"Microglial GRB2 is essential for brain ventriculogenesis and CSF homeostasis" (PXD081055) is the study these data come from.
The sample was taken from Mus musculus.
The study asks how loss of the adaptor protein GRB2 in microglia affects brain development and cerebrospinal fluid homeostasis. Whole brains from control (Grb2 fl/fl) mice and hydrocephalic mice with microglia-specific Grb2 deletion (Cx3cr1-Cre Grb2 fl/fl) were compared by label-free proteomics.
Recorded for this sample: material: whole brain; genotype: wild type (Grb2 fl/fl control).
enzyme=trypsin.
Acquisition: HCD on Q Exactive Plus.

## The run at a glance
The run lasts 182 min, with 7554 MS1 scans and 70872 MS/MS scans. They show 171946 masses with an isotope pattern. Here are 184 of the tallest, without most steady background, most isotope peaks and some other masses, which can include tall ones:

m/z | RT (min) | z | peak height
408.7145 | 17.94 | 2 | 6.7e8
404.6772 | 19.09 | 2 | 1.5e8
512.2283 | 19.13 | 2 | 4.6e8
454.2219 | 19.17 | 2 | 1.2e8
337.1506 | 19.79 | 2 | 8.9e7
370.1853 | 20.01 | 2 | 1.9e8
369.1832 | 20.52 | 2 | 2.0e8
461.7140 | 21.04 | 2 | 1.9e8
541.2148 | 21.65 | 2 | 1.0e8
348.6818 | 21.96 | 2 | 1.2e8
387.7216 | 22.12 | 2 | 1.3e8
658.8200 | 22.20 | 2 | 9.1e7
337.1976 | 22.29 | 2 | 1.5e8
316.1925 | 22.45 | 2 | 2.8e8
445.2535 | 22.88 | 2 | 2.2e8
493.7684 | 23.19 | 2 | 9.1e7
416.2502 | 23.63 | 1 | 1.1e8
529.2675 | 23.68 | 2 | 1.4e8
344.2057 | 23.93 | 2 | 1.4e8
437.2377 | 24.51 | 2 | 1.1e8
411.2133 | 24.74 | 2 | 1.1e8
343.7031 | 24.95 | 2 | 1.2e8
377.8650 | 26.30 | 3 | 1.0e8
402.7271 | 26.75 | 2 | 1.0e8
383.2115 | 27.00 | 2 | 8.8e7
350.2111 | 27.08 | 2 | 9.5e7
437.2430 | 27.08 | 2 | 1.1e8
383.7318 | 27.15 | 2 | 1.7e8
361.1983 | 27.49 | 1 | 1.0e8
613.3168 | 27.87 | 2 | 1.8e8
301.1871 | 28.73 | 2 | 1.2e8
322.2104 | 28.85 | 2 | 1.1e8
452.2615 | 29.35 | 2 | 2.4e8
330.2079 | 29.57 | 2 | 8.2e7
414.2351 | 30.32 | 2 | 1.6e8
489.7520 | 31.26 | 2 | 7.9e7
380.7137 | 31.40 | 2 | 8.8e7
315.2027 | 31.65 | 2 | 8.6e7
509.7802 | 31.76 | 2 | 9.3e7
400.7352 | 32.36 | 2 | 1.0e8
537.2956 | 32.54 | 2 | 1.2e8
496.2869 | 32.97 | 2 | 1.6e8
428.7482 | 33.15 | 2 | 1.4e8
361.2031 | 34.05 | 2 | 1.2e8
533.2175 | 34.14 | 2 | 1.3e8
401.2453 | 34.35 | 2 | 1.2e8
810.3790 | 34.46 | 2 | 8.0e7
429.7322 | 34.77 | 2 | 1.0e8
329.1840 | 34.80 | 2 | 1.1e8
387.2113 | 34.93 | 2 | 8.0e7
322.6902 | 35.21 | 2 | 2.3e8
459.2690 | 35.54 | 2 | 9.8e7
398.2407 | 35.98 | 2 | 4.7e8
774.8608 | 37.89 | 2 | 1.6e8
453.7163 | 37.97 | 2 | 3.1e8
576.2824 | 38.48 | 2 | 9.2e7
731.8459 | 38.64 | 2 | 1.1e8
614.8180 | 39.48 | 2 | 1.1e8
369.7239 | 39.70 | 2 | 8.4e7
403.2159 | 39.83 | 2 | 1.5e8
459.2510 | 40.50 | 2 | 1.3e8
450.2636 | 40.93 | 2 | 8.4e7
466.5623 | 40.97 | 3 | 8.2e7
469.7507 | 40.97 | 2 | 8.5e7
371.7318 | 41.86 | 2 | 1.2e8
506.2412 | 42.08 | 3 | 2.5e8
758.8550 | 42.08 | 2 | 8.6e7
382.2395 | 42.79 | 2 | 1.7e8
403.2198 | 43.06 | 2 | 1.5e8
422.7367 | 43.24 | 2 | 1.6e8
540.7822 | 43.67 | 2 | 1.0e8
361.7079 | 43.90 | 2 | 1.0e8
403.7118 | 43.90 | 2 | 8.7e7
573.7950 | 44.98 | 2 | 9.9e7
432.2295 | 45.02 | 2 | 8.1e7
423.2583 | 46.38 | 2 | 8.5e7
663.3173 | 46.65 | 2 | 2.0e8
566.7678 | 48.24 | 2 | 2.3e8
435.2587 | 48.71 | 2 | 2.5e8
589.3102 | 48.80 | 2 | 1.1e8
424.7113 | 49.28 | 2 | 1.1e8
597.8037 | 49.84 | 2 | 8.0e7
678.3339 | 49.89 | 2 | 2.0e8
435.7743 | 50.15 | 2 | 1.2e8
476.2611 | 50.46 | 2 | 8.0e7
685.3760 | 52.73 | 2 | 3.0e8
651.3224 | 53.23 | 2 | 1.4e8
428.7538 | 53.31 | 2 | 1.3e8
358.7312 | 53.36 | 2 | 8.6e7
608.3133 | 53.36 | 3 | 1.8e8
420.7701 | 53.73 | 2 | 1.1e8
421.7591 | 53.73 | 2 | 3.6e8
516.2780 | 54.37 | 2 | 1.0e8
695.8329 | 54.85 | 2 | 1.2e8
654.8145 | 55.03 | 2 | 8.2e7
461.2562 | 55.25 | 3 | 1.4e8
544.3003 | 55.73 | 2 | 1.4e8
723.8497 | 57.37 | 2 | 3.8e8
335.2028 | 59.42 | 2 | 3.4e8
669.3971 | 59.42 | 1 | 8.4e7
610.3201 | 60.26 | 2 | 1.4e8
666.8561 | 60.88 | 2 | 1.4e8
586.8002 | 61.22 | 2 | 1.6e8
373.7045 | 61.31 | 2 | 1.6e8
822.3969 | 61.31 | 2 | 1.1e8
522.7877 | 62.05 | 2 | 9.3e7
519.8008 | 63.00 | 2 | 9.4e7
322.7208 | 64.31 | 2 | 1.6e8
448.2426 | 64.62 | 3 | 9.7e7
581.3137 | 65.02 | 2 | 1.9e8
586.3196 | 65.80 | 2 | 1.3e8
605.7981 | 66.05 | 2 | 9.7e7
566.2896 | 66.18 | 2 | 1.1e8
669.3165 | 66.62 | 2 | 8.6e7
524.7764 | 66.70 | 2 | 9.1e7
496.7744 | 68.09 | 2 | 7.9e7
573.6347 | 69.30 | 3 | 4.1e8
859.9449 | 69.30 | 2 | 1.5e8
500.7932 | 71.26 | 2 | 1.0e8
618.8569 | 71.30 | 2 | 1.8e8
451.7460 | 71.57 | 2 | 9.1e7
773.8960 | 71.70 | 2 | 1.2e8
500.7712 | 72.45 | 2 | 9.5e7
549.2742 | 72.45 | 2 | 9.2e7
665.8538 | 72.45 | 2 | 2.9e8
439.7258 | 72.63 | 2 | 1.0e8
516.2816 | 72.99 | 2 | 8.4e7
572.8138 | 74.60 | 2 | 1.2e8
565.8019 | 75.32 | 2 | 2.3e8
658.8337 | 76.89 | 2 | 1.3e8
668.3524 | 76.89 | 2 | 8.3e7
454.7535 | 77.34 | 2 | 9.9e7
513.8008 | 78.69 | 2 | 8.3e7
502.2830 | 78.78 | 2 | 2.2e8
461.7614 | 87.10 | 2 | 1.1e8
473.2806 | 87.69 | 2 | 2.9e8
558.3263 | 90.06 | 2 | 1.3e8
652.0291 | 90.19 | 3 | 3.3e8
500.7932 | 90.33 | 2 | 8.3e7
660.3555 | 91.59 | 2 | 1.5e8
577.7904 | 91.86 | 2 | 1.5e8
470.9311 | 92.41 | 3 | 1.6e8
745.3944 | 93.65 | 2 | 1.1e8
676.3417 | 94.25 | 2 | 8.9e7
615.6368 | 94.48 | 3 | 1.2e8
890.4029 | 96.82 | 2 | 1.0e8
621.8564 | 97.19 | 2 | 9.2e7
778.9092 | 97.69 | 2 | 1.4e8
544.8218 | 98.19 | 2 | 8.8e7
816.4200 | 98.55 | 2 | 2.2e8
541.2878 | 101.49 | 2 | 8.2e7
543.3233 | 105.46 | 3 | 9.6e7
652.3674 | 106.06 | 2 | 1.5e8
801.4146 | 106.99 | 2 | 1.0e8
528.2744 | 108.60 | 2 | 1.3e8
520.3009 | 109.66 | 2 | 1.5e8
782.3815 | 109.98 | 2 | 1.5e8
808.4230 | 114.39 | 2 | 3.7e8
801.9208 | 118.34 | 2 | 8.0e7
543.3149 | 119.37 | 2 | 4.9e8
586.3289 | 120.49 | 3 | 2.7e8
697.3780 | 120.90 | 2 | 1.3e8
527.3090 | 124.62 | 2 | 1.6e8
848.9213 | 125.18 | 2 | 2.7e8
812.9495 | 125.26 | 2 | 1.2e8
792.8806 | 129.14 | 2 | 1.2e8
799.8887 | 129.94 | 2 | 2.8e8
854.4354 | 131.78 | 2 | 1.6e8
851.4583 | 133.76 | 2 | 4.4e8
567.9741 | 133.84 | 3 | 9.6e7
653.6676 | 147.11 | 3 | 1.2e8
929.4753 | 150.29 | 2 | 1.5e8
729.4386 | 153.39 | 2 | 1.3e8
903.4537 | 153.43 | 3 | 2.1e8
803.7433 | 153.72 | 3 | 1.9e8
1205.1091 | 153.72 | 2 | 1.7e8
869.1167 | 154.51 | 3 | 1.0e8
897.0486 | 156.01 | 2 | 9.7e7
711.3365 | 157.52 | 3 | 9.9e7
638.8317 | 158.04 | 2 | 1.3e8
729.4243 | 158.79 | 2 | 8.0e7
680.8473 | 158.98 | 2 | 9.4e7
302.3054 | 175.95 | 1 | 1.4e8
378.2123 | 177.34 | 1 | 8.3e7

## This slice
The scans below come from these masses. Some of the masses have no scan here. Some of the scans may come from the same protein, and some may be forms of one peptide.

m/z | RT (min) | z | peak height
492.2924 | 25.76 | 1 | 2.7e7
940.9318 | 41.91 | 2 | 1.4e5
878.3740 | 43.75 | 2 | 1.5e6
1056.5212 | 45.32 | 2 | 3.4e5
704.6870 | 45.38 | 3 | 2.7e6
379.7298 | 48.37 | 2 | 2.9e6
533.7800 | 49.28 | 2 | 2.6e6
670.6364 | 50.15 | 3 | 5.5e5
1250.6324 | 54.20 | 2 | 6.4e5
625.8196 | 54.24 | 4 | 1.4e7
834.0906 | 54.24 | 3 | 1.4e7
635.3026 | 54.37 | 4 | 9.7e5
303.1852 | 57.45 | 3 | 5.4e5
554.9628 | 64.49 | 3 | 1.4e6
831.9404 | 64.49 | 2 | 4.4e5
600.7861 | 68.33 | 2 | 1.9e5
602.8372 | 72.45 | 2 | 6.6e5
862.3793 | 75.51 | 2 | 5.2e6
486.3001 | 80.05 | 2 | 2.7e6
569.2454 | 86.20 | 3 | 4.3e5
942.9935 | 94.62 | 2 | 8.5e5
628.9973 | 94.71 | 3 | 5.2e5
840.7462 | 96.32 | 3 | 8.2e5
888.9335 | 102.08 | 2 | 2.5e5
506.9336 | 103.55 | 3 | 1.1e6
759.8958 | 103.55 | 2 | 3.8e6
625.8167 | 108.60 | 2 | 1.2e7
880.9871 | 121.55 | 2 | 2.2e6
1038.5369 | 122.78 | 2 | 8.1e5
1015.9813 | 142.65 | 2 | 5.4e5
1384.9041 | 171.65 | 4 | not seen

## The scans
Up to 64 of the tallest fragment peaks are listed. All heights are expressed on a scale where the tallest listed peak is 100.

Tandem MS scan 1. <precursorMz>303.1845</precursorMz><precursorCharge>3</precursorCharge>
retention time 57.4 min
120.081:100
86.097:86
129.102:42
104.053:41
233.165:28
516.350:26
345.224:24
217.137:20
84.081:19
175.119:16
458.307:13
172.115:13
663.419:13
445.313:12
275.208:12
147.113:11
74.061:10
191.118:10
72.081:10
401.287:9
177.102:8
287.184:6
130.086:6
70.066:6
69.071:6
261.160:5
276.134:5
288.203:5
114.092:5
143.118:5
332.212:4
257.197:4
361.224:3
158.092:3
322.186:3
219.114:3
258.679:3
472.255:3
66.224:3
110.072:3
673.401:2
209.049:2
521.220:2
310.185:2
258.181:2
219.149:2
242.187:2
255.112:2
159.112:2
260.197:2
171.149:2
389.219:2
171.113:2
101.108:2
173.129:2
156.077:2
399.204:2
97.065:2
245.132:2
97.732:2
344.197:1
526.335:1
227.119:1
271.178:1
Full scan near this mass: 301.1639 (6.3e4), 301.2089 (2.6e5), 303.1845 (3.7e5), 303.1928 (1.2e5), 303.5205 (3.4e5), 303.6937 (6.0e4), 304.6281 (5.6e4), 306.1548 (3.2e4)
Putative peptide: MIFAGIKK
Confidence: 0.90
Source protein: Cytochrome c, somatic (Cycs, P62897) (or a close relative)
Fragment ions: y1 +K = 147.113, y1^2 = 74.061, y2 +K = 275.208, y4 +GI = 445.313, y5 +A = 516.350, y5^2 = 258.679, y6 +F = 663.419, y6^2 = 332.212, b2 +MI = 245.132, y1-18 = 129.102, y1-17 = 130.086, y2-18 = 257.197, y2-17 = 258.181, b2-18 = 227.119, a2 = 217.137, internal-GI-28 = 143.118, internal-GI = 171.113, internal-FA-28 = 191.118, internal-FA = 219.114, internal-IF-28 = 233.165, internal-IK = 242.187, internal-IF = 261.160, internal-FAG = 276.134, internal-IFAG = 389.219, immonium K-17 = 84.081, immonium L/I = 86.097, immonium K = 101.108, immonium M = 104.053, immonium F = 120.081

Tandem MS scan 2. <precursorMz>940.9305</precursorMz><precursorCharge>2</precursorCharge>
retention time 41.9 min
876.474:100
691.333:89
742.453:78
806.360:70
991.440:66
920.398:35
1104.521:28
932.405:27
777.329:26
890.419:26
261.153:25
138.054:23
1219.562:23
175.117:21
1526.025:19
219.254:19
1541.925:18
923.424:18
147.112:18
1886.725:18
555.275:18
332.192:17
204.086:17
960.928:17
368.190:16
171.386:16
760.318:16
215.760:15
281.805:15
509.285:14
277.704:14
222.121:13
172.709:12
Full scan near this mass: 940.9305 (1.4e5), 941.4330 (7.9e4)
Putative peptide: KQEEFDIANN[Deamidated]GSSQANK
Confidence: 0.98
Source protein: Tripeptidyl-peptidase 2 (Tpp2, Q64514)
Fragment ions: y1 +K = 147.112, y2 +N = 261.153, y3 +A = 332.192, y7 = 691.333, y8 +N[Deamidated] = 806.360, y9 +N = 920.398, y10 +A = 991.440, y11 +I = 1104.521, y12 +D = 1219.562, b6 = 777.329, b7 +I = 890.419, b3-18 = 368.190, b6-17 = 760.318, p-17^2 = 932.405

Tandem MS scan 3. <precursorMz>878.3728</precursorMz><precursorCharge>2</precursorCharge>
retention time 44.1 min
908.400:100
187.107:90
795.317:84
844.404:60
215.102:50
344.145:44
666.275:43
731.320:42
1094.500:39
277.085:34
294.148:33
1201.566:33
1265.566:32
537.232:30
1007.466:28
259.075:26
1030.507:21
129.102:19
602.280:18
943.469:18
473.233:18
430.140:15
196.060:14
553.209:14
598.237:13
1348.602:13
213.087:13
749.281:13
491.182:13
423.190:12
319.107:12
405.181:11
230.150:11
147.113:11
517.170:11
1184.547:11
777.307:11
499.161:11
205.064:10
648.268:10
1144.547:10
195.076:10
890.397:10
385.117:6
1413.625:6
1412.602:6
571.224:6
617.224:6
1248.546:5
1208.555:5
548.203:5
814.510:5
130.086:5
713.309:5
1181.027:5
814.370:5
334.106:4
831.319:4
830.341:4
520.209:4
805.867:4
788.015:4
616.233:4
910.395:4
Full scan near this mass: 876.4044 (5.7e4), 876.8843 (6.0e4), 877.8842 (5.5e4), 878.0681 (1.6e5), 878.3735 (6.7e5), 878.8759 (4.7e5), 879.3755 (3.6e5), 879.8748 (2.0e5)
Putative peptide: DVEM[Oxidation]GNSVIEENEM[Oxidation]K
Confidence: 0.99
Source protein: Excitatory amino acid transporter 1 (Slc1a3, P56564)
Fragment ions: y1 +K = 147.113, y2 +M[Oxidation] = 294.148, y3 +E = 423.190, y4 +N = 537.232, y5 +E = 666.275, y6 +E = 795.317, y7 +I = 908.400, y8 +V = 1007.466, y9 +S = 1094.500, y10 +N = 1208.555, y11 +G = 1265.566, y12 +M[Oxidation] = 1412.602, b2 +DV = 215.102, b3 +E = 344.145, b4 +M[Oxidation] = 491.182, b5 +G = 548.203, b7 +NS = 749.281, y1-18 = 129.102, y1-17 = 130.086, y2-64 = 230.150, y3-18 = 405.181, y4-64 = 473.233, y4-17 = 520.209, y5-64 = 602.280, y5-18 = 648.268, y6-64 = 731.320, y6-18 = 777.307, y7-64 = 844.404, y7-18 = 890.397, y8-64 = 943.469, y9-64 = 1030.507, y10-64 = 1144.547, y11-64 = 1201.566, y11-17 = 1248.546, y12-64 = 1348.602, b8-18 = 830.341, b8-17 = 831.319, a2 = 187.107, internal-M[Oxidation]G = 205.064, internal-EM[Oxidation]-18 = 259.075, internal-EM[Oxidation] = 277.085, internal-M[Oxidation]GN = 319.107, internal-EM[Oxidation]G = 334.106

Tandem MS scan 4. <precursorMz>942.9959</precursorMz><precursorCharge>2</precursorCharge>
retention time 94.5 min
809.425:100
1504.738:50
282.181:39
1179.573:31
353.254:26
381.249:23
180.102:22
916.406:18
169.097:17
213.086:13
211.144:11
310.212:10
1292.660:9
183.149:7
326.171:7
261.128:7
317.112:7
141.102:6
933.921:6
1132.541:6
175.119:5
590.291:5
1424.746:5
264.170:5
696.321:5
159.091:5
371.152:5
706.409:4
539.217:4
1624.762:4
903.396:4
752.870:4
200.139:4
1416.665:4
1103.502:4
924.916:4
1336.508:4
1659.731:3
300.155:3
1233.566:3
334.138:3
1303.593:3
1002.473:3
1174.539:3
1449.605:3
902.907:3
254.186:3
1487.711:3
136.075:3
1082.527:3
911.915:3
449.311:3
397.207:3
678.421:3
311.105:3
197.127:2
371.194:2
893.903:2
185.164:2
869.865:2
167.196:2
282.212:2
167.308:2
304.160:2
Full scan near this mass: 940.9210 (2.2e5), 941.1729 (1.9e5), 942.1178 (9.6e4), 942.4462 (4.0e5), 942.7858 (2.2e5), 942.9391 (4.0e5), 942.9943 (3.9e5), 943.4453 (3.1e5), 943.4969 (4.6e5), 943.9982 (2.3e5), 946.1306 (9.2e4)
Putative peptide: APLVPDIPSADPGPGPAASR
Confidence: 0.90
Source protein: N-terminal EF-hand calcium-binding protein 2 (Necab2, Q91ZP9)
Fragment ions: y1 +R = 175.119, y9 = 809.425, y12 +SAD = 1082.527, y13 +P = 1179.573, y13^2 = 590.291, y14 +I = 1292.660, y16 +PD = 1504.738, y16^2 = 752.870, b2 +AP = 169.097, b3 +L = 282.181, b4 +V = 381.249, b7 +PDI = 706.409, y16-17 = 1487.711, b3-18 = 264.170, a2 = 141.102, a3 = 254.186, a4 = 353.254, a7 = 678.421, internal-PL-28 = 183.149, internal-VP = 197.127, internal-PL = 211.144, internal-PD = 213.086, internal-PLV = 310.212, internal-PDI = 326.171

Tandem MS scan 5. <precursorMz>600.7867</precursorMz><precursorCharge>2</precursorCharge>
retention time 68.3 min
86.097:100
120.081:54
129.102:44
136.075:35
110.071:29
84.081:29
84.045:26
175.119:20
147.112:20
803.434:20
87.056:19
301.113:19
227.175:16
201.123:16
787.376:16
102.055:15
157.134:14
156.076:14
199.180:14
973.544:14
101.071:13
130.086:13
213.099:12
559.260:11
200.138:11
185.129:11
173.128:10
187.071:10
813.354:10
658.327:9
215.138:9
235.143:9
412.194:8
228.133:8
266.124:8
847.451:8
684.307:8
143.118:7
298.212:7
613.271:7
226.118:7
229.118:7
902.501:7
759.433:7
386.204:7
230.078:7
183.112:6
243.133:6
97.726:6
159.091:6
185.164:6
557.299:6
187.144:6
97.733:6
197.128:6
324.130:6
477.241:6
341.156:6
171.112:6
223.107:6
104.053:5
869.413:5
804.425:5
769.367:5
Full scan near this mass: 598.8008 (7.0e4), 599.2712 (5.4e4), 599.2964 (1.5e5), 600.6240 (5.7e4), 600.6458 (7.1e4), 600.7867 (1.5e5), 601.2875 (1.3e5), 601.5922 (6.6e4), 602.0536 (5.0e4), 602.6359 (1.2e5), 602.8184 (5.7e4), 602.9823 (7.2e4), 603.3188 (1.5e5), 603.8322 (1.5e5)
Putative peptide: ADNIEVFAQGH
Confidence: 0.99
Source protein: Tripeptidyl-peptidase 2 (Tpp2, Q64514)
Fragment ions: y1 +H = 156.076, y2 +G = 213.099, y3 +Q = 341.156, y4 +A = 412.194, y5 +F = 559.260, y6 +V = 658.327, y7 +E = 787.376, b2 +AD = 187.071, b3 +N = 301.113, y3-17 = 324.130, y7-18 = 769.367, immonium E-18 = 84.045, immonium L/I = 86.097, immonium N = 87.056, immonium Q = 101.071, immonium E = 102.055, immonium H = 110.071, immonium F = 120.081

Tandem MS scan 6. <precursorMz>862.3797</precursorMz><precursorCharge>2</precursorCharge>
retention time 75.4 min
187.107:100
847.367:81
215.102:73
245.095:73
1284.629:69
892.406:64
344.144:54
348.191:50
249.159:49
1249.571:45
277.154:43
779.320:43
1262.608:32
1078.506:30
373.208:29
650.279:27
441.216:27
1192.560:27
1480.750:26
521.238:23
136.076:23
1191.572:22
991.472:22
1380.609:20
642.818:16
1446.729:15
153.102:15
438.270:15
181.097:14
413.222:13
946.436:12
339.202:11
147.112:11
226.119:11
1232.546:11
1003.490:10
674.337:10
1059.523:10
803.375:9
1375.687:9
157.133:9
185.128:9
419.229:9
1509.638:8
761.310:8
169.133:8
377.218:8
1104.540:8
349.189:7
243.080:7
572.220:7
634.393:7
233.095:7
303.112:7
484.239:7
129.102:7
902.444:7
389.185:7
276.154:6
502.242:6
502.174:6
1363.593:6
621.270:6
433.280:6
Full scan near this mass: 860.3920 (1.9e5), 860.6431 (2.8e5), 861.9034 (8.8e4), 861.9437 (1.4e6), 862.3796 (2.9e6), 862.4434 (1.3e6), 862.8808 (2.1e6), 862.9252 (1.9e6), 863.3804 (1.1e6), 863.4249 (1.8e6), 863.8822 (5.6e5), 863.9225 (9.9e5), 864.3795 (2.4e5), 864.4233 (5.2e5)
Relative to scan 3, this peptide measures about 31.99 Da lighter. Recurring here: scan 3's b2, b3 and y1. Shifted by that mass: scan 3's y12 to 1380.609.
Putative peptide: DVEMGNSVIEENEMK
Confidence: 0.99
Source protein: Excitatory amino acid transporter 1 (Slc1a3, P56564)
Fragment ions: y1 +K = 147.112, y4 +NEM = 521.238, y5 +E = 650.279, y6 +E = 779.320, y7 +I = 892.406, y8 +V = 991.472, y9 +S = 1078.506, y11 +GN = 1249.571, y12 +M = 1380.609, b2 +DV = 215.102, b3 +E = 344.144, y1-18 = 129.102, y3-18 = 389.185, y6-18 = 761.310, y11-17 = 1232.546, y12-17 = 1363.593, a2 = 187.107, internal-MGN = 303.112, internal-EENE = 502.174
Looks chimeric with: YIAIASTTVETAEPEK, charge 2, m/z 861.94; its peaks: y2 = 276.154, b2 = 277.154, b3 = 348.191, y3 = 373.208, y6 = 674.337, y7 = 803.375, y8 = 902.444, y9 = 1003.490, y10 = 1104.540, y11 = 1191.572, y12 = 1262.608, y13 = 1375.687, y14 = 1446.729

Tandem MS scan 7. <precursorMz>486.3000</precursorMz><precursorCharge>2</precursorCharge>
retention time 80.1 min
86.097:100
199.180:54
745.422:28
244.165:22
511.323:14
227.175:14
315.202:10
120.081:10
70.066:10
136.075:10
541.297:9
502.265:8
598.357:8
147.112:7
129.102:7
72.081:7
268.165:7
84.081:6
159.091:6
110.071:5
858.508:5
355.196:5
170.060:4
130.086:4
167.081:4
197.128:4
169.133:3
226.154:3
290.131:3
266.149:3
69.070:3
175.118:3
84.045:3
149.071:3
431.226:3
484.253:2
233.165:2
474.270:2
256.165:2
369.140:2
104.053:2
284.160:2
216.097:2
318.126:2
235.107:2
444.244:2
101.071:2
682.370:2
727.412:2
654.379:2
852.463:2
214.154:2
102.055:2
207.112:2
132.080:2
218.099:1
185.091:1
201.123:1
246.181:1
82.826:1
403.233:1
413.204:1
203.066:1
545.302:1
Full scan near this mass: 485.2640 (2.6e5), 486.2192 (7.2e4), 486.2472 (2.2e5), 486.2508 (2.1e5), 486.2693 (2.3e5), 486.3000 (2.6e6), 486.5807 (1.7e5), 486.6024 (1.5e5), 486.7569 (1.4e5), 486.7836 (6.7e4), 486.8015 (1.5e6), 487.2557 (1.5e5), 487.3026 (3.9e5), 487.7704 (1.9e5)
Putative peptide: IIFSPVAPK
Confidence: 0.99
Source protein: UDP-N-acetylglucosamine--peptide N-acetylglucosaminyltransferase 110 kDa subunit (Ogt, Q8CGY8)
Fragment ions: y1 +K = 147.112, y2 +P = 244.165, y3 +A = 315.202, y5 +PV = 511.323, y5^2 = 256.165, y6 +S = 598.357, y7 +F = 745.422, y8 +I = 858.508, b2 +II = 227.175, y1-18 = 129.102, y1-17 = 130.086, y2-18 = 226.154, y7-18 = 727.412, a2 = 199.180, internal-SP-18 = 167.081, internal-PV-28 = 169.133, internal-SP = 185.091, internal-PV = 197.128, internal-FS-28 = 207.112, internal-FS = 235.107, internal-SPV-18 = 266.149, internal-PVA = 268.165, internal-SPV = 284.160, internal-SPVA = 355.196, internal-FSPV = 431.226, immonium P = 70.066, immonium V = 72.081, immonium K-17 = 84.081, immonium L/I = 86.097, immonium F = 120.081

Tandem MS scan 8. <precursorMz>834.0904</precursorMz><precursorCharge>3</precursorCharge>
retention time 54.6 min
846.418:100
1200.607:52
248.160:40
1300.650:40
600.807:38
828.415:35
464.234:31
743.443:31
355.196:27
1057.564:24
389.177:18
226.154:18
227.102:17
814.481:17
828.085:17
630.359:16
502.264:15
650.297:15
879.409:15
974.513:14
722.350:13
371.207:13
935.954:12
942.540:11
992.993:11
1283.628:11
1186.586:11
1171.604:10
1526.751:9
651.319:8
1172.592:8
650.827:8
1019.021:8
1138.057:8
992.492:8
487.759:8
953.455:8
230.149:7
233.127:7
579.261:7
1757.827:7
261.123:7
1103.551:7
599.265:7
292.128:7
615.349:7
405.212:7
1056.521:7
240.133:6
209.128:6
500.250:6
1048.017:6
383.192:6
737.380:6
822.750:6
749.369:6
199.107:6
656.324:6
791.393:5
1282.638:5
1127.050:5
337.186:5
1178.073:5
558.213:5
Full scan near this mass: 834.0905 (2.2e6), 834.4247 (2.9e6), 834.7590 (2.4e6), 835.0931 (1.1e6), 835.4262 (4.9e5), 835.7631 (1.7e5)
Putative peptide: KPYQLIAQDNEPEKPVADSETK
Confidence: 0.99
Source protein: Excitatory amino acid transporter 1 (Slc1a3, P56564)
Fragment ions: y2 +TK = 248.160, y4 +SE = 464.234, y5 +D = 579.261, y6 +A = 650.297, y7 +V = 749.369, y8 +P = 846.418, y9 +K = 974.513, y9^2 = 487.759, y10 +E = 1103.551, y11 +P = 1200.607, y11^2 = 600.807, y13^2 +NE = 722.350, y16 +AQD = 1757.827, y16^2 = 879.409, y17^2 +I = 935.954, y18^2 +L = 992.492, y19^2 +Q = 1056.521, y20^2 +Y = 1138.057, y21^2 +P = 1186.586, y21^3 = 791.393, b2 +KP = 226.154, b5 +YQL = 630.359, b6 +I = 743.443, b7 +A = 814.481, b8 +Q = 942.540, b9 +D = 1057.564, b10 +N = 1171.604, b11 +E = 1300.650, b11^2 = 650.827, b13 +PE = 1526.751, b18^2 = 1019.021, b20^2 +SE = 1127.050, y2-18 = 230.149, y12-18^2 = 656.324, y19-17^2 = 1048.017, y21-17^2 = 1178.073, b2-17 = 209.128, b3-18 = 371.207, b4-17 = 500.250, b11-18 = 1282.638, b11-17 = 1283.628, p-18^3 = 828.085, p-17^3 = 828.415, internal-EP-28 = 199.107, internal-EP = 227.102, internal-PY-28 = 233.127, internal-PY = 261.123, internal-YQ = 292.128, internal-PEK-18 = 337.186, internal-PEK = 355.196, internal-PVAD = 383.192, internal-YQL = 405.212, internal-PYQL = 502.264, internal-PVADSE = 599.265, internal-PYQLI = 615.349, y18^2 isotope = 992.993

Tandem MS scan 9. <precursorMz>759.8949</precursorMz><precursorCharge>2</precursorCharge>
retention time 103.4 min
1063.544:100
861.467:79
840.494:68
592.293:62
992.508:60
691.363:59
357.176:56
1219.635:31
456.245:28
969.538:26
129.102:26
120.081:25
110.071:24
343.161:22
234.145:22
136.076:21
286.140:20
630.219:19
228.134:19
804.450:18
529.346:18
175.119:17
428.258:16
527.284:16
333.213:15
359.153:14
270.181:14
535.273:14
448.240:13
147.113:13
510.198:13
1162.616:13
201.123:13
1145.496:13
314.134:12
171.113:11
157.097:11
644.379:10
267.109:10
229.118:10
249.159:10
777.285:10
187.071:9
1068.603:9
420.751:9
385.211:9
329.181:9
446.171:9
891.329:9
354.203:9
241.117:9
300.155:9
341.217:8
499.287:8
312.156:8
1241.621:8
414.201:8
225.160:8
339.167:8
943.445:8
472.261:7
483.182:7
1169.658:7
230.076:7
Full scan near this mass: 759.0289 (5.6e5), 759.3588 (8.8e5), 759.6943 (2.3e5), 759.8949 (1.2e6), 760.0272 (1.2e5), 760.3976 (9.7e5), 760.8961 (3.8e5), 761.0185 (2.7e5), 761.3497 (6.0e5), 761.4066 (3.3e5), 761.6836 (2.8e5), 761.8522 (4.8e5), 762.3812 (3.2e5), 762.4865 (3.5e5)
Putative peptide: ADIGVAMGIVGSDVSK
Confidence: 0.99
Source protein: Sodium/potassium-transporting ATPase subunit alpha-1 (Atp1a1, Q8VDN2)
Fragment ions: y1 +K = 147.113, y2 +S = 234.145, y3 +V = 333.213, y4 +D = 448.240, y5 +S = 535.273, y6 +G = 592.293, y7 +V = 691.363, y8 +I = 804.450, y9 +G = 861.467, y10 +M = 992.508, y11 +A = 1063.544, y12 +V = 1162.616, y13 +G = 1219.635, b2 +AD = 187.071, b3 +I = 300.155, b4 +G = 357.176, b5 +V = 456.245, b6 +A = 527.284, y1-18 = 129.102, b4-18 = 339.167, a4 = 329.181, a6 = 499.287, internal-GV = 157.097, internal-IG = 171.113, internal-DI-28 = 201.123, internal-GVA = 228.134, internal-DI = 229.118, internal-IGV = 270.181, internal-DIG = 286.140, internal-IGVA = 341.217, internal-VGSD = 359.153, internal-DIGV = 385.211

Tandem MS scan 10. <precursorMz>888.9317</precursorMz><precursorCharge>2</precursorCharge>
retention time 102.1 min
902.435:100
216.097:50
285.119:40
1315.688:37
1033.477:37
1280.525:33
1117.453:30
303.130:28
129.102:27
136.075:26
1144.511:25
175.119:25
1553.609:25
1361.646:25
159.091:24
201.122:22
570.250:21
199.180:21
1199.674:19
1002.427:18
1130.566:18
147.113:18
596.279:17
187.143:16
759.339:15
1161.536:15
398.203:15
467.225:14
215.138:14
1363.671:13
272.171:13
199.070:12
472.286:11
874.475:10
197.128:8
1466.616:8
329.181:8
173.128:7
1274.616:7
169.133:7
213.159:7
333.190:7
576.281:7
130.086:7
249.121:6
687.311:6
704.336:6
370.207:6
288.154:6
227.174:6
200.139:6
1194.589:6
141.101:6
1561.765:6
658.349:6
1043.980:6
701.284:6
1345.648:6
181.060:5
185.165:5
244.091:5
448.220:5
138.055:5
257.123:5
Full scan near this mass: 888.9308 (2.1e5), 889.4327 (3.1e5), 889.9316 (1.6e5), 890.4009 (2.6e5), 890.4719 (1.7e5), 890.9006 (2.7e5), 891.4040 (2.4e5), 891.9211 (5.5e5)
Putative peptide: SQSLSLQMPTQQDWK
Confidence: 0.99
Source protein: AMP deaminase 3 (Ampd3, O08739)
Fragment ions: y1 +K = 147.113, y2 +W = 333.190, y3 +D = 448.220, y4 +Q = 576.281, y5 +Q = 704.336, y7 +PT = 902.435, y8 +M = 1033.477, y9 +Q = 1161.536, y10 +L = 1274.616, y11 +S = 1361.646, y13 +SL = 1561.765, b2 +SQ = 216.097, b3 +S = 303.130, y1-18 = 129.102, y1-17 = 130.086, y5-17 = 687.311, y9-17 = 1144.511, b2-17 = 199.070, b3-18 = 285.119, b4-18 = 398.203, internal-SL-28 = 173.128, internal-SL = 201.122, internal-QD = 244.091, internal-QQ = 257.123, internal-SLS = 288.154, internal-QSL = 329.181, internal-PTQQD = 570.250, immonium W = 159.091

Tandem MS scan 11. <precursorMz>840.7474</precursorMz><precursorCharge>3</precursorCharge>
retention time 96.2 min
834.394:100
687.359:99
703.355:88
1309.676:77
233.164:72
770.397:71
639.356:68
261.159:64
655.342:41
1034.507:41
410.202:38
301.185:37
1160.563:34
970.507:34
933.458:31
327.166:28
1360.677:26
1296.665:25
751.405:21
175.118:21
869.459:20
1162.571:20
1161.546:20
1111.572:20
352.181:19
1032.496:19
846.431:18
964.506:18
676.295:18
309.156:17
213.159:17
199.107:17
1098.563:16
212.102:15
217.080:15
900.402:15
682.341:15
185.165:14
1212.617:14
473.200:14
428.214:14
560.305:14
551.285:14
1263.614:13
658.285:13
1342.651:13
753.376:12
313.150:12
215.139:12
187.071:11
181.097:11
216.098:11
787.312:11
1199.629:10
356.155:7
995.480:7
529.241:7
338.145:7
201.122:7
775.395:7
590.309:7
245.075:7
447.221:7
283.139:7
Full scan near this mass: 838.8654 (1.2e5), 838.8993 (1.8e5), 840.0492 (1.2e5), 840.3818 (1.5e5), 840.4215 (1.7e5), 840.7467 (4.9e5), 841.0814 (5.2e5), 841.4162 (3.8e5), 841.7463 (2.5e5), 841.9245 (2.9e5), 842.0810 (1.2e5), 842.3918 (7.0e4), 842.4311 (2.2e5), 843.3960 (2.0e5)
Putative peptide: FIIGESQAGEQPTQTVM[Oxidation]PGQVMR
Confidence: 0.55
Close rivals: FIIGESQAGEQPTQTVMPGQVM[Oxidation]R - 0.40
Source protein: Gephyrin (Gphn, Q8BUV3)
Fragment ions for the first candidate: y1 +R = 175.118, y5 = 590.309, y6 +P = 687.359, y7 +M[Oxidation] = 834.394, y8 +V = 933.458, y9 +T = 1034.507, y10 +Q = 1162.571, y11 +T = 1263.614, y12 +P = 1360.677, b2 +FI = 261.159, b5 +IGE = 560.305, b7 +SQ = 775.395, b8 +A = 846.431, b10 +GE = 1032.496, b11 +Q = 1160.563, y7-64 = 770.397, y8-64 = 869.459, y9-64 = 970.507, y10-64 = 1098.563, y12-64 = 1296.665, y12-18 = 1342.651, a2 = 233.164, internal-PGQ = 283.139, internal-QPT-18 = 309.156, internal-QPT = 327.166, internal-PTQT = 428.214

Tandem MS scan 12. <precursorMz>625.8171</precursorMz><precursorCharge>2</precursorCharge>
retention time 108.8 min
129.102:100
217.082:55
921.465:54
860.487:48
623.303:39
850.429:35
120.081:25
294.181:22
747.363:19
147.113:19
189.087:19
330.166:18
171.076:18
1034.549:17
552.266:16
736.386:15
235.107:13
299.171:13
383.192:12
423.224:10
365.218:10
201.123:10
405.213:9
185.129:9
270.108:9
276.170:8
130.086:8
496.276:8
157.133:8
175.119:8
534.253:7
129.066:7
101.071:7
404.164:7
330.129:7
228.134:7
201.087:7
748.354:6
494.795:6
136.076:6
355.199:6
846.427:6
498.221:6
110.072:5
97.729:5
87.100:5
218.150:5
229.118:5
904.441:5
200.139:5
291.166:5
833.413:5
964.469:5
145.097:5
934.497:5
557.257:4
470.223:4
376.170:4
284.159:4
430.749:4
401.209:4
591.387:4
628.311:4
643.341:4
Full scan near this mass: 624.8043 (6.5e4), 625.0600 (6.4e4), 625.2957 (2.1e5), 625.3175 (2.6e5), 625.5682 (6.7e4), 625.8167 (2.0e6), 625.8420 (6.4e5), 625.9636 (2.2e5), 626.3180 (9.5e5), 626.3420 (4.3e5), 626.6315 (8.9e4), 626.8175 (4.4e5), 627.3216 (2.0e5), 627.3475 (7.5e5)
Putative peptide: TDIANLAEEFK
Confidence: 0.99
Source protein: Aconitate hydratase, mitochondrial (Aco2, Q99KI0)
Fragment ions: y1 +K = 147.113, y2 +F = 294.181, y3 +E = 423.224, y4 +E = 552.266, y5 +A = 623.303, y6 +L = 736.386, y7 +N = 850.429, y8 +A = 921.465, y9 +I = 1034.549, b2 +TD = 217.082, b3 +I = 330.166, y1-18 = 129.102, y1-17 = 130.086, y2-18 = 276.170, y3-18 = 405.213, y4-18 = 534.253, y8-17 = 904.441, b4-18 = 383.192, b5-17 = 498.221, a2 = 189.087, internal-IA-28 = 157.133, internal-IA = 185.129, internal-NL-28 = 200.139, internal-AE = 201.087, internal-DI-28 = 201.123, internal-NL = 228.134, internal-DI = 229.118, internal-IAN = 299.171, internal-AEE = 330.129, immonium F = 120.081

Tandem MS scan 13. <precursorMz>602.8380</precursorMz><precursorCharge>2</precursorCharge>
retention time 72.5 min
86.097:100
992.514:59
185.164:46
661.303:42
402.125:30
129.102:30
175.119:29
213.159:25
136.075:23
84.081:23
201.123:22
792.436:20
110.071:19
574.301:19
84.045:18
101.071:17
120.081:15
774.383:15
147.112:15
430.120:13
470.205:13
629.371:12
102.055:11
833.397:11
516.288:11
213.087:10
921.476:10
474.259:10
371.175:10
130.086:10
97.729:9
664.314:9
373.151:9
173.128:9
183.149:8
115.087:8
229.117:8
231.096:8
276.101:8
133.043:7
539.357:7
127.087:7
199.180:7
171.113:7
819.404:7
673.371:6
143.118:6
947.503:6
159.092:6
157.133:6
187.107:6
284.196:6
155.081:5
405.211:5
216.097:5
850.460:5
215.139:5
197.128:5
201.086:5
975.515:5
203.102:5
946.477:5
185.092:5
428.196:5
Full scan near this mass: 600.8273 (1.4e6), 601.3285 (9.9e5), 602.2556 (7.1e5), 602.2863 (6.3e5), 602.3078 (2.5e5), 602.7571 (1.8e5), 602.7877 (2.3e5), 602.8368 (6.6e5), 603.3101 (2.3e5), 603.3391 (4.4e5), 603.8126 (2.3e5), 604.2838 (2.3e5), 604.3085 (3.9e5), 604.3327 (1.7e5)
Putative peptide: IVAEYLNGAVR
Confidence: 0.99
Source protein: Large ribosomal subunit protein mL43 (Mrpl43, Q99N89)
Fragment ions: y1 +R = 175.119, y5 = 516.288, y6 +L = 629.371, y7 +Y = 792.436, y8 +E = 921.476, y9 +A = 992.514, b2 +IV = 213.159, b3 +A = 284.196, a2 = 185.164, immonium E-18 = 84.045, immonium L/I = 86.097, immonium E = 102.055, immonium Y = 136.075

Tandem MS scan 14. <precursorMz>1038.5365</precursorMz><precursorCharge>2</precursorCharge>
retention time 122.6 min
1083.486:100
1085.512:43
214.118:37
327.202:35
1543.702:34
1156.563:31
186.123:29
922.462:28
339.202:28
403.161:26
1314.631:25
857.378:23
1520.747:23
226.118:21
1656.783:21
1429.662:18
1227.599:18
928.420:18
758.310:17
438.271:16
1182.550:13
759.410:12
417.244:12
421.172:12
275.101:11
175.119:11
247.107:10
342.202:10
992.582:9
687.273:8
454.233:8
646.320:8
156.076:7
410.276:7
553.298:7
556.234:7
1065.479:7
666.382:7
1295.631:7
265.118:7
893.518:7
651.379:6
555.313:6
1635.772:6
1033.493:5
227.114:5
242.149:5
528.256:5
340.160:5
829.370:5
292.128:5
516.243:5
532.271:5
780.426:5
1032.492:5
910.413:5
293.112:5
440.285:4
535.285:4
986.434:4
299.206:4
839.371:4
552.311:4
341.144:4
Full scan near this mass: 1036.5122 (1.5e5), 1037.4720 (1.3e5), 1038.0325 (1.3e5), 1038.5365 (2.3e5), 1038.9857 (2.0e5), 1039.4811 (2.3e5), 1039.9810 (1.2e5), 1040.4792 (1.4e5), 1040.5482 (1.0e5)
Putative peptide: unassigned

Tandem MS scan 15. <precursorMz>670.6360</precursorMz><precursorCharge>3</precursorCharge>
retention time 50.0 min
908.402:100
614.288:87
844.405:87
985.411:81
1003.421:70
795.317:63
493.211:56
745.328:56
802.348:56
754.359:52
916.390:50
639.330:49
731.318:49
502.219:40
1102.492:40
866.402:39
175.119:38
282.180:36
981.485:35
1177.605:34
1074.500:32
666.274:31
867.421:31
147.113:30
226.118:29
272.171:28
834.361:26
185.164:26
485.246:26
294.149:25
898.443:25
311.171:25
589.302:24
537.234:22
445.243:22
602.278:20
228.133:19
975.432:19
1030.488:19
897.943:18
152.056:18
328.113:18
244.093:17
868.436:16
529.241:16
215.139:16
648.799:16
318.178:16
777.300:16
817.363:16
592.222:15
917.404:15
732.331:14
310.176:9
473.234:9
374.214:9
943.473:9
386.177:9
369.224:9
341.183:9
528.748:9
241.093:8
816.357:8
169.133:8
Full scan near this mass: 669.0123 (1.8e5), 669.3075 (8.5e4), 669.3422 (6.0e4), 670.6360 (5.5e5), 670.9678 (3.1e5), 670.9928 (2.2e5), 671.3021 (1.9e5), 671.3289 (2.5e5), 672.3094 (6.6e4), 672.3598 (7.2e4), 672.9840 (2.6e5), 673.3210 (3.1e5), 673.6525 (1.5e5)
Compared with scan 3, this peptide measures about 254.16 Da heavier. Recurring here: scan 3's y1, y2, y4, y5, y6 and y7. Shifted by that mass: that scan's b4 to 745.328 (b6 here), b5 to 802.348 (b7 here), b7 to 1003.421 (b9 here).
Putative peptide: NRDVEMGNSVIEENEM[Oxidation]K
Confidence: 0.99
Source protein: Excitatory amino acid transporter 1 (Slc1a3, P56564)
Fragment ions: y1 +K = 147.113, y2 +M[Oxidation] = 294.149, y4 +NE = 537.234, y5 +E = 666.274, y6 +E = 795.317, y7 +I = 908.402, b3 +NRD = 386.177, b4 +V = 485.246, b5 +E = 614.288, b6 +M = 745.328, b7 +G = 802.348, b8 +N = 916.390, b9 +S = 1003.421, b9^2 = 502.219, b10 +V = 1102.492, y4-64 = 473.234, y5-64 = 602.278, y6-64 = 731.318, y6-18 = 777.300, y7-64 = 844.405, y8-64 = 943.473, b9-18 = 985.411, b9-18^2 = 493.211, a9 = 975.432, a10 = 1074.500, internal-EN = 244.093

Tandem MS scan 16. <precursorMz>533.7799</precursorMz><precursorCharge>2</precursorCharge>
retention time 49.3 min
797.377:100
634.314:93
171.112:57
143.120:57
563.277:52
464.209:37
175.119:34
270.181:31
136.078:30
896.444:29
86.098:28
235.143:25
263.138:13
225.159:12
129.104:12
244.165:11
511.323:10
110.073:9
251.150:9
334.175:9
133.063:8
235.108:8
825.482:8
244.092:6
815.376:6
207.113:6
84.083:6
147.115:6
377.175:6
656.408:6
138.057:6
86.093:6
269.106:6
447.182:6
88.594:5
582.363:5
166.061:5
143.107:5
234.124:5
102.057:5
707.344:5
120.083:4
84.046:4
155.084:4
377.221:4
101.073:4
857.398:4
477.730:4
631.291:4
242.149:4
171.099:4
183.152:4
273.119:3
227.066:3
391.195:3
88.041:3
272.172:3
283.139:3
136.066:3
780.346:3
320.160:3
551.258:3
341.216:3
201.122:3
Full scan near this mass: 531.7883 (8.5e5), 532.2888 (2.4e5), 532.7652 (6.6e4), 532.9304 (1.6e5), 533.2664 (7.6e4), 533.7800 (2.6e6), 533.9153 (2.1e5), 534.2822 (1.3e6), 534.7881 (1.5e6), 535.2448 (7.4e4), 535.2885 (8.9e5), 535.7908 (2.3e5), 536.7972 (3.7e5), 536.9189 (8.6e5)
Putative peptide: GIVYAVSSDR
Confidence: 0.99
Source protein: Neuronal migration protein doublecortin (Dcx, O88809)
Fragment ions: y1 +R = 175.119, y3 +SD = 377.175, y4 +S = 464.209, y5 +V = 563.277, y6 +A = 634.314, y7 +Y = 797.377, y8 +V = 896.444, b2 +GI = 171.112, b3 +V = 270.181, y2-17 = 273.119, y4-17 = 447.182, y7-17 = 780.346, a2 = 143.120, internal-YA-28 = 207.113, internal-YA = 235.108, internal-VY-28 = 235.143, internal-VY = 263.138, internal-VYA = 334.175, immonium Y = 136.078

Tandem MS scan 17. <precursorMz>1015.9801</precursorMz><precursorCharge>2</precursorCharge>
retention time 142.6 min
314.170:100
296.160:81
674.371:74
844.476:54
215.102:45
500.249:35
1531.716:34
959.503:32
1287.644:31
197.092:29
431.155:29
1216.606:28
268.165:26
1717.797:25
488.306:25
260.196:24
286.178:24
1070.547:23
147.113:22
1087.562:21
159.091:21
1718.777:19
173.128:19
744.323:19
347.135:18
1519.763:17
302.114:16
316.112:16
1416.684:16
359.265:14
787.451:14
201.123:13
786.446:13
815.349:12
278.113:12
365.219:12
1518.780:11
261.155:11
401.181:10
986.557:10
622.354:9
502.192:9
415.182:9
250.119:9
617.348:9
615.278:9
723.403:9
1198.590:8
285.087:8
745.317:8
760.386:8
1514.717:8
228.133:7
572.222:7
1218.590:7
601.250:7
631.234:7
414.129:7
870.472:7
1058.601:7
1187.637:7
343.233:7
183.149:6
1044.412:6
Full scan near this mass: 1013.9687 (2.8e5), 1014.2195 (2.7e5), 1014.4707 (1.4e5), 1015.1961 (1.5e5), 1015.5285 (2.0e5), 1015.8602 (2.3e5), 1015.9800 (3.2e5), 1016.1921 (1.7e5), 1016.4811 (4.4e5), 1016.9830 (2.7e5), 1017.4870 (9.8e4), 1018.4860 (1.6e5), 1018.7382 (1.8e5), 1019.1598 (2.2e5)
Putative peptide: no reliable match

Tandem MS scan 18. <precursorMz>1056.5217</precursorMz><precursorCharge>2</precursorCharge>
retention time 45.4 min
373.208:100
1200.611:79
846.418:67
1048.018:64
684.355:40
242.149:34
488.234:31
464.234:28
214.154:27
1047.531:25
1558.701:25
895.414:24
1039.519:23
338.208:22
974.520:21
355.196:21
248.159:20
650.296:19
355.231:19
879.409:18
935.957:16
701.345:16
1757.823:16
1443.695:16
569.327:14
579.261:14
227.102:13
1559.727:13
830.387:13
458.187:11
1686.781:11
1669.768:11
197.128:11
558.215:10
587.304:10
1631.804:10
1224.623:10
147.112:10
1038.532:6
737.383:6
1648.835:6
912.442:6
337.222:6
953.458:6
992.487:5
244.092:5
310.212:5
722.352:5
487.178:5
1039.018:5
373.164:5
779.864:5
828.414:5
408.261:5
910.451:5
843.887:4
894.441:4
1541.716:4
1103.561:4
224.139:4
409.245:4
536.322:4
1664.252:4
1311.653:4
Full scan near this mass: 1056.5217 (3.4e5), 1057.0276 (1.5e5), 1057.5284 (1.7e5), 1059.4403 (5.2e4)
Against scan 8, this peptide measures about 388.22 Da lighter. Recurring here: that scan's y9, y10, y11, y13^2, y16, y16^2, y17^2 and y18^2. Shifted by that mass: that scan's b6 to 355.231 (b3 here), b11 to 912.442 (b8 here).
Putative peptide: QLIAQDNEPEKPVADSETK
Confidence: 0.99
Source protein: Excitatory amino acid transporter 1 (Slc1a3, P56564)
Fragment ions: y1 +K = 147.112, y2 +T = 248.159, y4 +SE = 464.234, y5 +D = 579.261, y6 +A = 650.296, y8 +PV = 846.418, y9 +K = 974.520, y10 +E = 1103.561, y11 +P = 1200.611, y13 +NE = 1443.695, y13^2 = 722.352, y14 +D = 1558.701, y14^2 = 779.864, y15 +Q = 1686.781, y15^2 = 843.887, y16 +A = 1757.823, y16^2 = 879.409, y17^2 +I = 935.957, y18^2 +L = 992.487, b2 +QL = 242.149, b3 +I = 355.231, b8 = 912.442, b15 = 1648.835, y8-18 = 828.414, y12-18 = 1311.653, y14-17 = 1541.716, y15-17 = 1669.768, b2-18 = 224.139, b3-18 = 337.222, b3-17 = 338.208, b4-18 = 408.261, b4-17 = 409.245, b5-18 = 536.322, b8-18 = 894.441, b8-17 = 895.414, b15-17 = 1631.804, a2 = 214.154, p-18^2 = 1047.531, p-17^2 = 1048.018, internal-PV = 197.128, internal-EP = 227.102, internal-QD = 244.092, internal-PEK = 355.196, internal-QDNE = 487.178

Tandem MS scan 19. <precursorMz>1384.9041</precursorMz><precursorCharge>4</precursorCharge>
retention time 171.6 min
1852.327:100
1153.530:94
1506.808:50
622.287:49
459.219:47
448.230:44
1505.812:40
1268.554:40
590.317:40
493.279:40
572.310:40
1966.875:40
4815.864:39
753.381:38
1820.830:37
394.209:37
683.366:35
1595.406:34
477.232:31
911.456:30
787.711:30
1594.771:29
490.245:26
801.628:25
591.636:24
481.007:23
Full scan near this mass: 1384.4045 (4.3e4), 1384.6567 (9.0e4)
Putative peptide: no peptide assigned

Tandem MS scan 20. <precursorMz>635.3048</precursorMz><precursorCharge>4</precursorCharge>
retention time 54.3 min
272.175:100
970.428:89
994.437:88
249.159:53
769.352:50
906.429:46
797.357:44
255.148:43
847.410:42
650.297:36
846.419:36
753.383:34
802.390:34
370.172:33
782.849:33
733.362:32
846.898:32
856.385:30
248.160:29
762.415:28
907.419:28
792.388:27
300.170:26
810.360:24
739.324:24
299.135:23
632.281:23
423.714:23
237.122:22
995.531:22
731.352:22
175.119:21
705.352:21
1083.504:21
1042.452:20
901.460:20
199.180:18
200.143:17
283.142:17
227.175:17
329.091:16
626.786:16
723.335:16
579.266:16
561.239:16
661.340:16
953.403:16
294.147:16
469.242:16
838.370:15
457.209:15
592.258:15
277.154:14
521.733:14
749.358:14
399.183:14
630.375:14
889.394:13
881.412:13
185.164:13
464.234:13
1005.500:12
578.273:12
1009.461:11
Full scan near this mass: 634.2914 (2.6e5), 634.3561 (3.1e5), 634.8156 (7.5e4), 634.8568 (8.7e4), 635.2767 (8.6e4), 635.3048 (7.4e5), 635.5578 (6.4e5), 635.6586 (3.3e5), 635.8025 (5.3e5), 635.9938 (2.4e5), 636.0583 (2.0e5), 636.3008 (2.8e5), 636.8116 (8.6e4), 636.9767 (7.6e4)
Putative peptide: KPYQLIAQDNEPEKPVADSETK plus a calcium ion in place of two protons (+37.947 Da), site not determined
Confidence: 0.40
Source protein: Excitatory amino acid transporter 1 (Slc1a3, P56564), if the peptide is right
Fragment ions: y2 +TK = 248.160, y4 +SE = 464.234, y5 +D = 579.266, y6 +A = 650.297, y8 +PV = 846.419, y8^2 = 423.714, b13^2 = 782.849, b14^2 +K = 846.898, y6-18 = 632.281, y7-18 = 731.352

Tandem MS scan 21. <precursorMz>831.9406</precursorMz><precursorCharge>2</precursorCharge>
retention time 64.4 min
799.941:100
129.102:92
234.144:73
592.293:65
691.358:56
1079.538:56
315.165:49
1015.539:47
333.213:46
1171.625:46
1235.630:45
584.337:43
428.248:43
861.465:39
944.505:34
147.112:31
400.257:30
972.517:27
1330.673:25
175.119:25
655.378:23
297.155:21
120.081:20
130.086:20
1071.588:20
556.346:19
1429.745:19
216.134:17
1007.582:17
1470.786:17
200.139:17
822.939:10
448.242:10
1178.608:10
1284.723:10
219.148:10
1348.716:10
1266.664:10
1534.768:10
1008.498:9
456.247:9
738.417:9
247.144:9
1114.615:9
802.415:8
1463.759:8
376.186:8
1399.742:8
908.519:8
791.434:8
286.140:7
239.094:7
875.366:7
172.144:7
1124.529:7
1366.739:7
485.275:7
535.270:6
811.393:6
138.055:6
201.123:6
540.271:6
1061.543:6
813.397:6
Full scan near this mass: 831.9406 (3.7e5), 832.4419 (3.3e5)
Compared with scan 9, this peptide measures about 144.09 Da heavier. Shared peaks include that scan's y1, y2, y3, y4, y5, y6, y7 and y9.
Putative peptide: KADIGVAM[Oxidation]GIVGSDVSK
Confidence: 0.99
Source protein: Sodium/potassium-transporting ATPase subunit alpha-1 (Atp1a1, Q8VDN2)
Fragment ions: y1 +K = 147.112, y2 +S = 234.144, y3 +V = 333.213, y4 +D = 448.242, y5 +S = 535.270, y6 +G = 592.293, y7 +V = 691.358, y9 +GI = 861.465, y10 +M[Oxidation] = 1008.498, y11 +A = 1079.538, y11^2 = 540.271, y12 +V = 1178.608, y13 +G = 1235.630, y14 +I = 1348.716, y15 +D = 1463.759, y16 +A = 1534.768, b2 +KA = 200.139, b3 +D = 315.165, b4 +I = 428.248, b5 +G = 485.275, b6 +V = 584.337, b7 +A = 655.378, b8 +M[Oxidation] = 802.415, b10 +GI = 972.517, b11 +V = 1071.588, b14 +GSD = 1330.673, b15 +V = 1429.745, y1-18 = 129.102, y1-17 = 130.086, y2-18 = 216.134, y10-64 = 944.505, y11-64 = 1015.539, y11-18 = 1061.543, y12-64 = 1114.615, y13-64 = 1171.625, y15-64 = 1399.742, y16-64 = 1470.786, b3-18 = 297.155, b8-64 = 738.417, b10-64 = 908.519, b11-64 = 1007.582, b14-64 = 1266.664, a2 = 172.144, a4 = 400.257, a6 = 556.346, p-64^2 = 799.941, p-18^2 = 822.939, internal-DIG = 286.140

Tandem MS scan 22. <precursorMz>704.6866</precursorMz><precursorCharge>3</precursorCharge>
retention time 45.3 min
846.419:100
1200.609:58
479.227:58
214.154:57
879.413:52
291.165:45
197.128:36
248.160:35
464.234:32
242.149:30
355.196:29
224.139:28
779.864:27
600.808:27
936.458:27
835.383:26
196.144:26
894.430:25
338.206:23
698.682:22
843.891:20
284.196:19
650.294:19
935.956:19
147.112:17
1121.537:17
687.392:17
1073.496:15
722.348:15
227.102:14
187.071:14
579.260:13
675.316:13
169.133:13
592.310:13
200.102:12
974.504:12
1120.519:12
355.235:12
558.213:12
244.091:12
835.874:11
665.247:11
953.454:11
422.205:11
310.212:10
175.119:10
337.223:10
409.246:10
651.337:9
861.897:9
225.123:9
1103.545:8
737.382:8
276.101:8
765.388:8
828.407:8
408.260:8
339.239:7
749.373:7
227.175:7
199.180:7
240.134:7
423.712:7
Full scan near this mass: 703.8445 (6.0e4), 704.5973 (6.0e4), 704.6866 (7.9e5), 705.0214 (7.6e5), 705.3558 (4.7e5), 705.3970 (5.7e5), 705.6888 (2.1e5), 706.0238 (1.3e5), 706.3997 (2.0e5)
The same neutral mass as scan 18, at another charge and at about the same time. Shared peaks include that scan's y9, y10, y11, y13^2, y14^2, y15^2, y16^2 and y17^2.
Putative peptide: QLIAQDNEPEKPVADSETK
Confidence: 0.99
Source protein: Excitatory amino acid transporter 1 (Slc1a3, P56564)
Fragment ions: y1 +K = 147.112, y2 +T = 248.160, y4 +SE = 464.234, y5 +D = 579.260, y6 +A = 650.294, y7 +V = 749.373, y8 +P = 846.419, y8^2 = 423.712, y9 +K = 974.504, y10 +E = 1103.545, y11 +P = 1200.609, y11^2 = 600.808, y13^2 +NE = 722.348, y14^2 +D = 779.864, y15^2 +Q = 843.891, y16^2 +A = 879.413, y17^2 +I = 935.956, b2 +QL = 242.149, b3 +I = 355.235, y8-18 = 828.407, y15-17^2 = 835.383, b2-18 = 224.139, b2-17 = 225.123, b3-18 = 337.223, b3-17 = 338.206, b4-18 = 408.260, b4-17 = 409.246, b6-18 = 651.337, b7-18 = 765.388, b8-18 = 894.430, b10-18 = 1120.519, a2 = 214.154, p-18^3 = 698.682, internal-PV-28 = 169.133, internal-AD = 187.071, internal-PV = 197.128, internal-LI-28 = 199.180, internal-AQ = 200.102, internal-EP = 227.102, internal-LI = 227.175, internal-QD = 244.091, internal-PEK = 355.196, y17^2 isotope = 936.458

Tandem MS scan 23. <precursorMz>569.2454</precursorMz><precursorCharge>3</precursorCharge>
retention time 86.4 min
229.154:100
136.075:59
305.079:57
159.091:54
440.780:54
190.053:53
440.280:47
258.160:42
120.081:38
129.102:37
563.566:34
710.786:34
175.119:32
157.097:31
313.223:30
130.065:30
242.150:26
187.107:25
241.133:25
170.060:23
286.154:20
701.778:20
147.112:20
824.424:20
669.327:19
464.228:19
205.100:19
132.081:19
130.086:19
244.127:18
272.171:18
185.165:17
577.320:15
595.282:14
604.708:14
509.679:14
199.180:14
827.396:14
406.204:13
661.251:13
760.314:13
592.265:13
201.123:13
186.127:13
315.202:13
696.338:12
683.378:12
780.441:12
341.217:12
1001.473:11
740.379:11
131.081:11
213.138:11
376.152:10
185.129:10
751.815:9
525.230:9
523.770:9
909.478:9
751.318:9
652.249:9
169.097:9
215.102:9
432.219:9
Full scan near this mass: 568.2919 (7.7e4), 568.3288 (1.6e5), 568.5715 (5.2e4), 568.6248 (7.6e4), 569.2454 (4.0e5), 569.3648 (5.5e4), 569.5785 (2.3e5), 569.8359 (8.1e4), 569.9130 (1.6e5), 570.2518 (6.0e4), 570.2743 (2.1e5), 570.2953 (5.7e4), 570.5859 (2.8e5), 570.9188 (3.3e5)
Putative peptide: WVVIGDENYGEGSSR, carrying a potassium ion in place of a proton (+37.956 Da) at an undetermined site
Confidence: 0.90
Source protein: Aconitate hydratase, mitochondrial (Aco2, Q99KI0)
Fragment ions: y1 +R = 175.119, y4 +GSS = 406.204, y6 +GE = 592.265, y11^2 = 604.708, y12^2 +I = 661.251, y13^2 +V = 710.786, y14^2 +V = 760.314, b2 +WV = 286.154, y9-18^2 = 509.679, y12-18^2 = 652.249, y13-18^2 = 701.778, y14-18^2 = 751.318, y14-17^2 = 751.815, a2 = 258.160, p-17^3 = 563.566, immonium Y = 136.075, immonium W = 159.091

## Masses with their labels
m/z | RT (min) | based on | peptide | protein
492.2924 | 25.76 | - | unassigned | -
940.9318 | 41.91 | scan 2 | KQEEFDIANN[Deamidated]GSSQANK | Tpp2
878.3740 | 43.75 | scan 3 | DVEM[Oxidation]GNSVIEENEM[Oxidation]K | Slc1a3
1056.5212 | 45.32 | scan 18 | QLIAQDNEPEKPVADSETK | Slc1a3
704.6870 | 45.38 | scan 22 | QLIAQDNEPEKPVADSETK | Slc1a3
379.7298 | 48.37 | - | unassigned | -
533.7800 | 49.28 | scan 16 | GIVYAVSSDR | Dcx
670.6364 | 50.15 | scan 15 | NRDVEMGNSVIEENEM[Oxidation]K | Slc1a3
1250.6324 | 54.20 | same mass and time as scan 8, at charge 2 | KPYQLIAQDNEPEKPVADSETK | Slc1a3
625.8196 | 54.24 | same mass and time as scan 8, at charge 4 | KPYQLIAQDNEPEKPVADSETK | Slc1a3
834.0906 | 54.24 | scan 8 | KPYQLIAQDNEPEKPVADSETK | Slc1a3
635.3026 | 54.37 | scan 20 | KPYQLIAQDNEPEKPVADSETK with a calcium ion in place of two protons (+37.947 Da); the site is not settled (only a guess) | Slc1a3, if the peptide is right
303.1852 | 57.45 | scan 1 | MIFAGIKK | Cycs (or a close relative)
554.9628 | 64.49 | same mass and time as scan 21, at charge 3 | KADIGVAM[Oxidation]GIVGSDVSK | Atp1a1
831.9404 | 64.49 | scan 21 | KADIGVAM[Oxidation]GIVGSDVSK | Atp1a1
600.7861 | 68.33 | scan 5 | ADNIEVFAQGH | Tpp2
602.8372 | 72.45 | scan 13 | IVAEYLNGAVR | Mrpl43
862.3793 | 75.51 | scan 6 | DVEMGNSVIEENEMK | Slc1a3
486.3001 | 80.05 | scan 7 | IIFSPVAPK | Ogt
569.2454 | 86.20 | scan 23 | WVVIGDENYGEGSSR + a potassium ion in place of a proton (+37.956 Da) (site open) | Aco2
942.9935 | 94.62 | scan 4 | APLVPDIPSADPGPGPAASR | Necab2
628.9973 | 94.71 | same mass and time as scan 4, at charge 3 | APLVPDIPSADPGPGPAASR | Necab2
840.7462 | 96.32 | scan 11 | FIIGESQAGEQPTQTVM[Oxidation]PGQVMR (site uncertain) | Gphn
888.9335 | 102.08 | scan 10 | SQSLSLQMPTQQDWK | Ampd3
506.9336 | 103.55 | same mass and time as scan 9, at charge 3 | ADIGVAMGIVGSDVSK | Atp1a1
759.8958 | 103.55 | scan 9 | ADIGVAMGIVGSDVSK | Atp1a1
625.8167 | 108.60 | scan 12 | TDIANLAEEFK | Aco2
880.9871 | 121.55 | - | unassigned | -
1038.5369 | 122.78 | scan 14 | unassigned | -
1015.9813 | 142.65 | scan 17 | unassigned | -
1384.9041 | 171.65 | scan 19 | unassigned | -

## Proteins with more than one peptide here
- Scans 2 and 5: 2 peptides of Tripeptidyl-peptidase 2 (Tpp2, Q64514). These scans cover residues 152-168 and 489-499 of its 1262 residues.
- Scans 3, 6, 8, 15, 18 and 22: 4 peptides of Excitatory amino acid transporter 1 (Slc1a3, P56564). These scans cover residues 504-542 of its 543 residues. Scan 20 may belong here too.
- Scans 9 and 21: 2 peptides of Sodium/potassium-transporting ATPase subunit alpha-1 (Atp1a1, Q8VDN2). These scans cover residues 727-743 of its 1023 residues.
- Scans 12 and 23: 2 peptides of Aconitate hydratase, mitochondrial (Aco2, Q99KI0). These scans cover residues 313-323 and 657-671 of its 780 residues.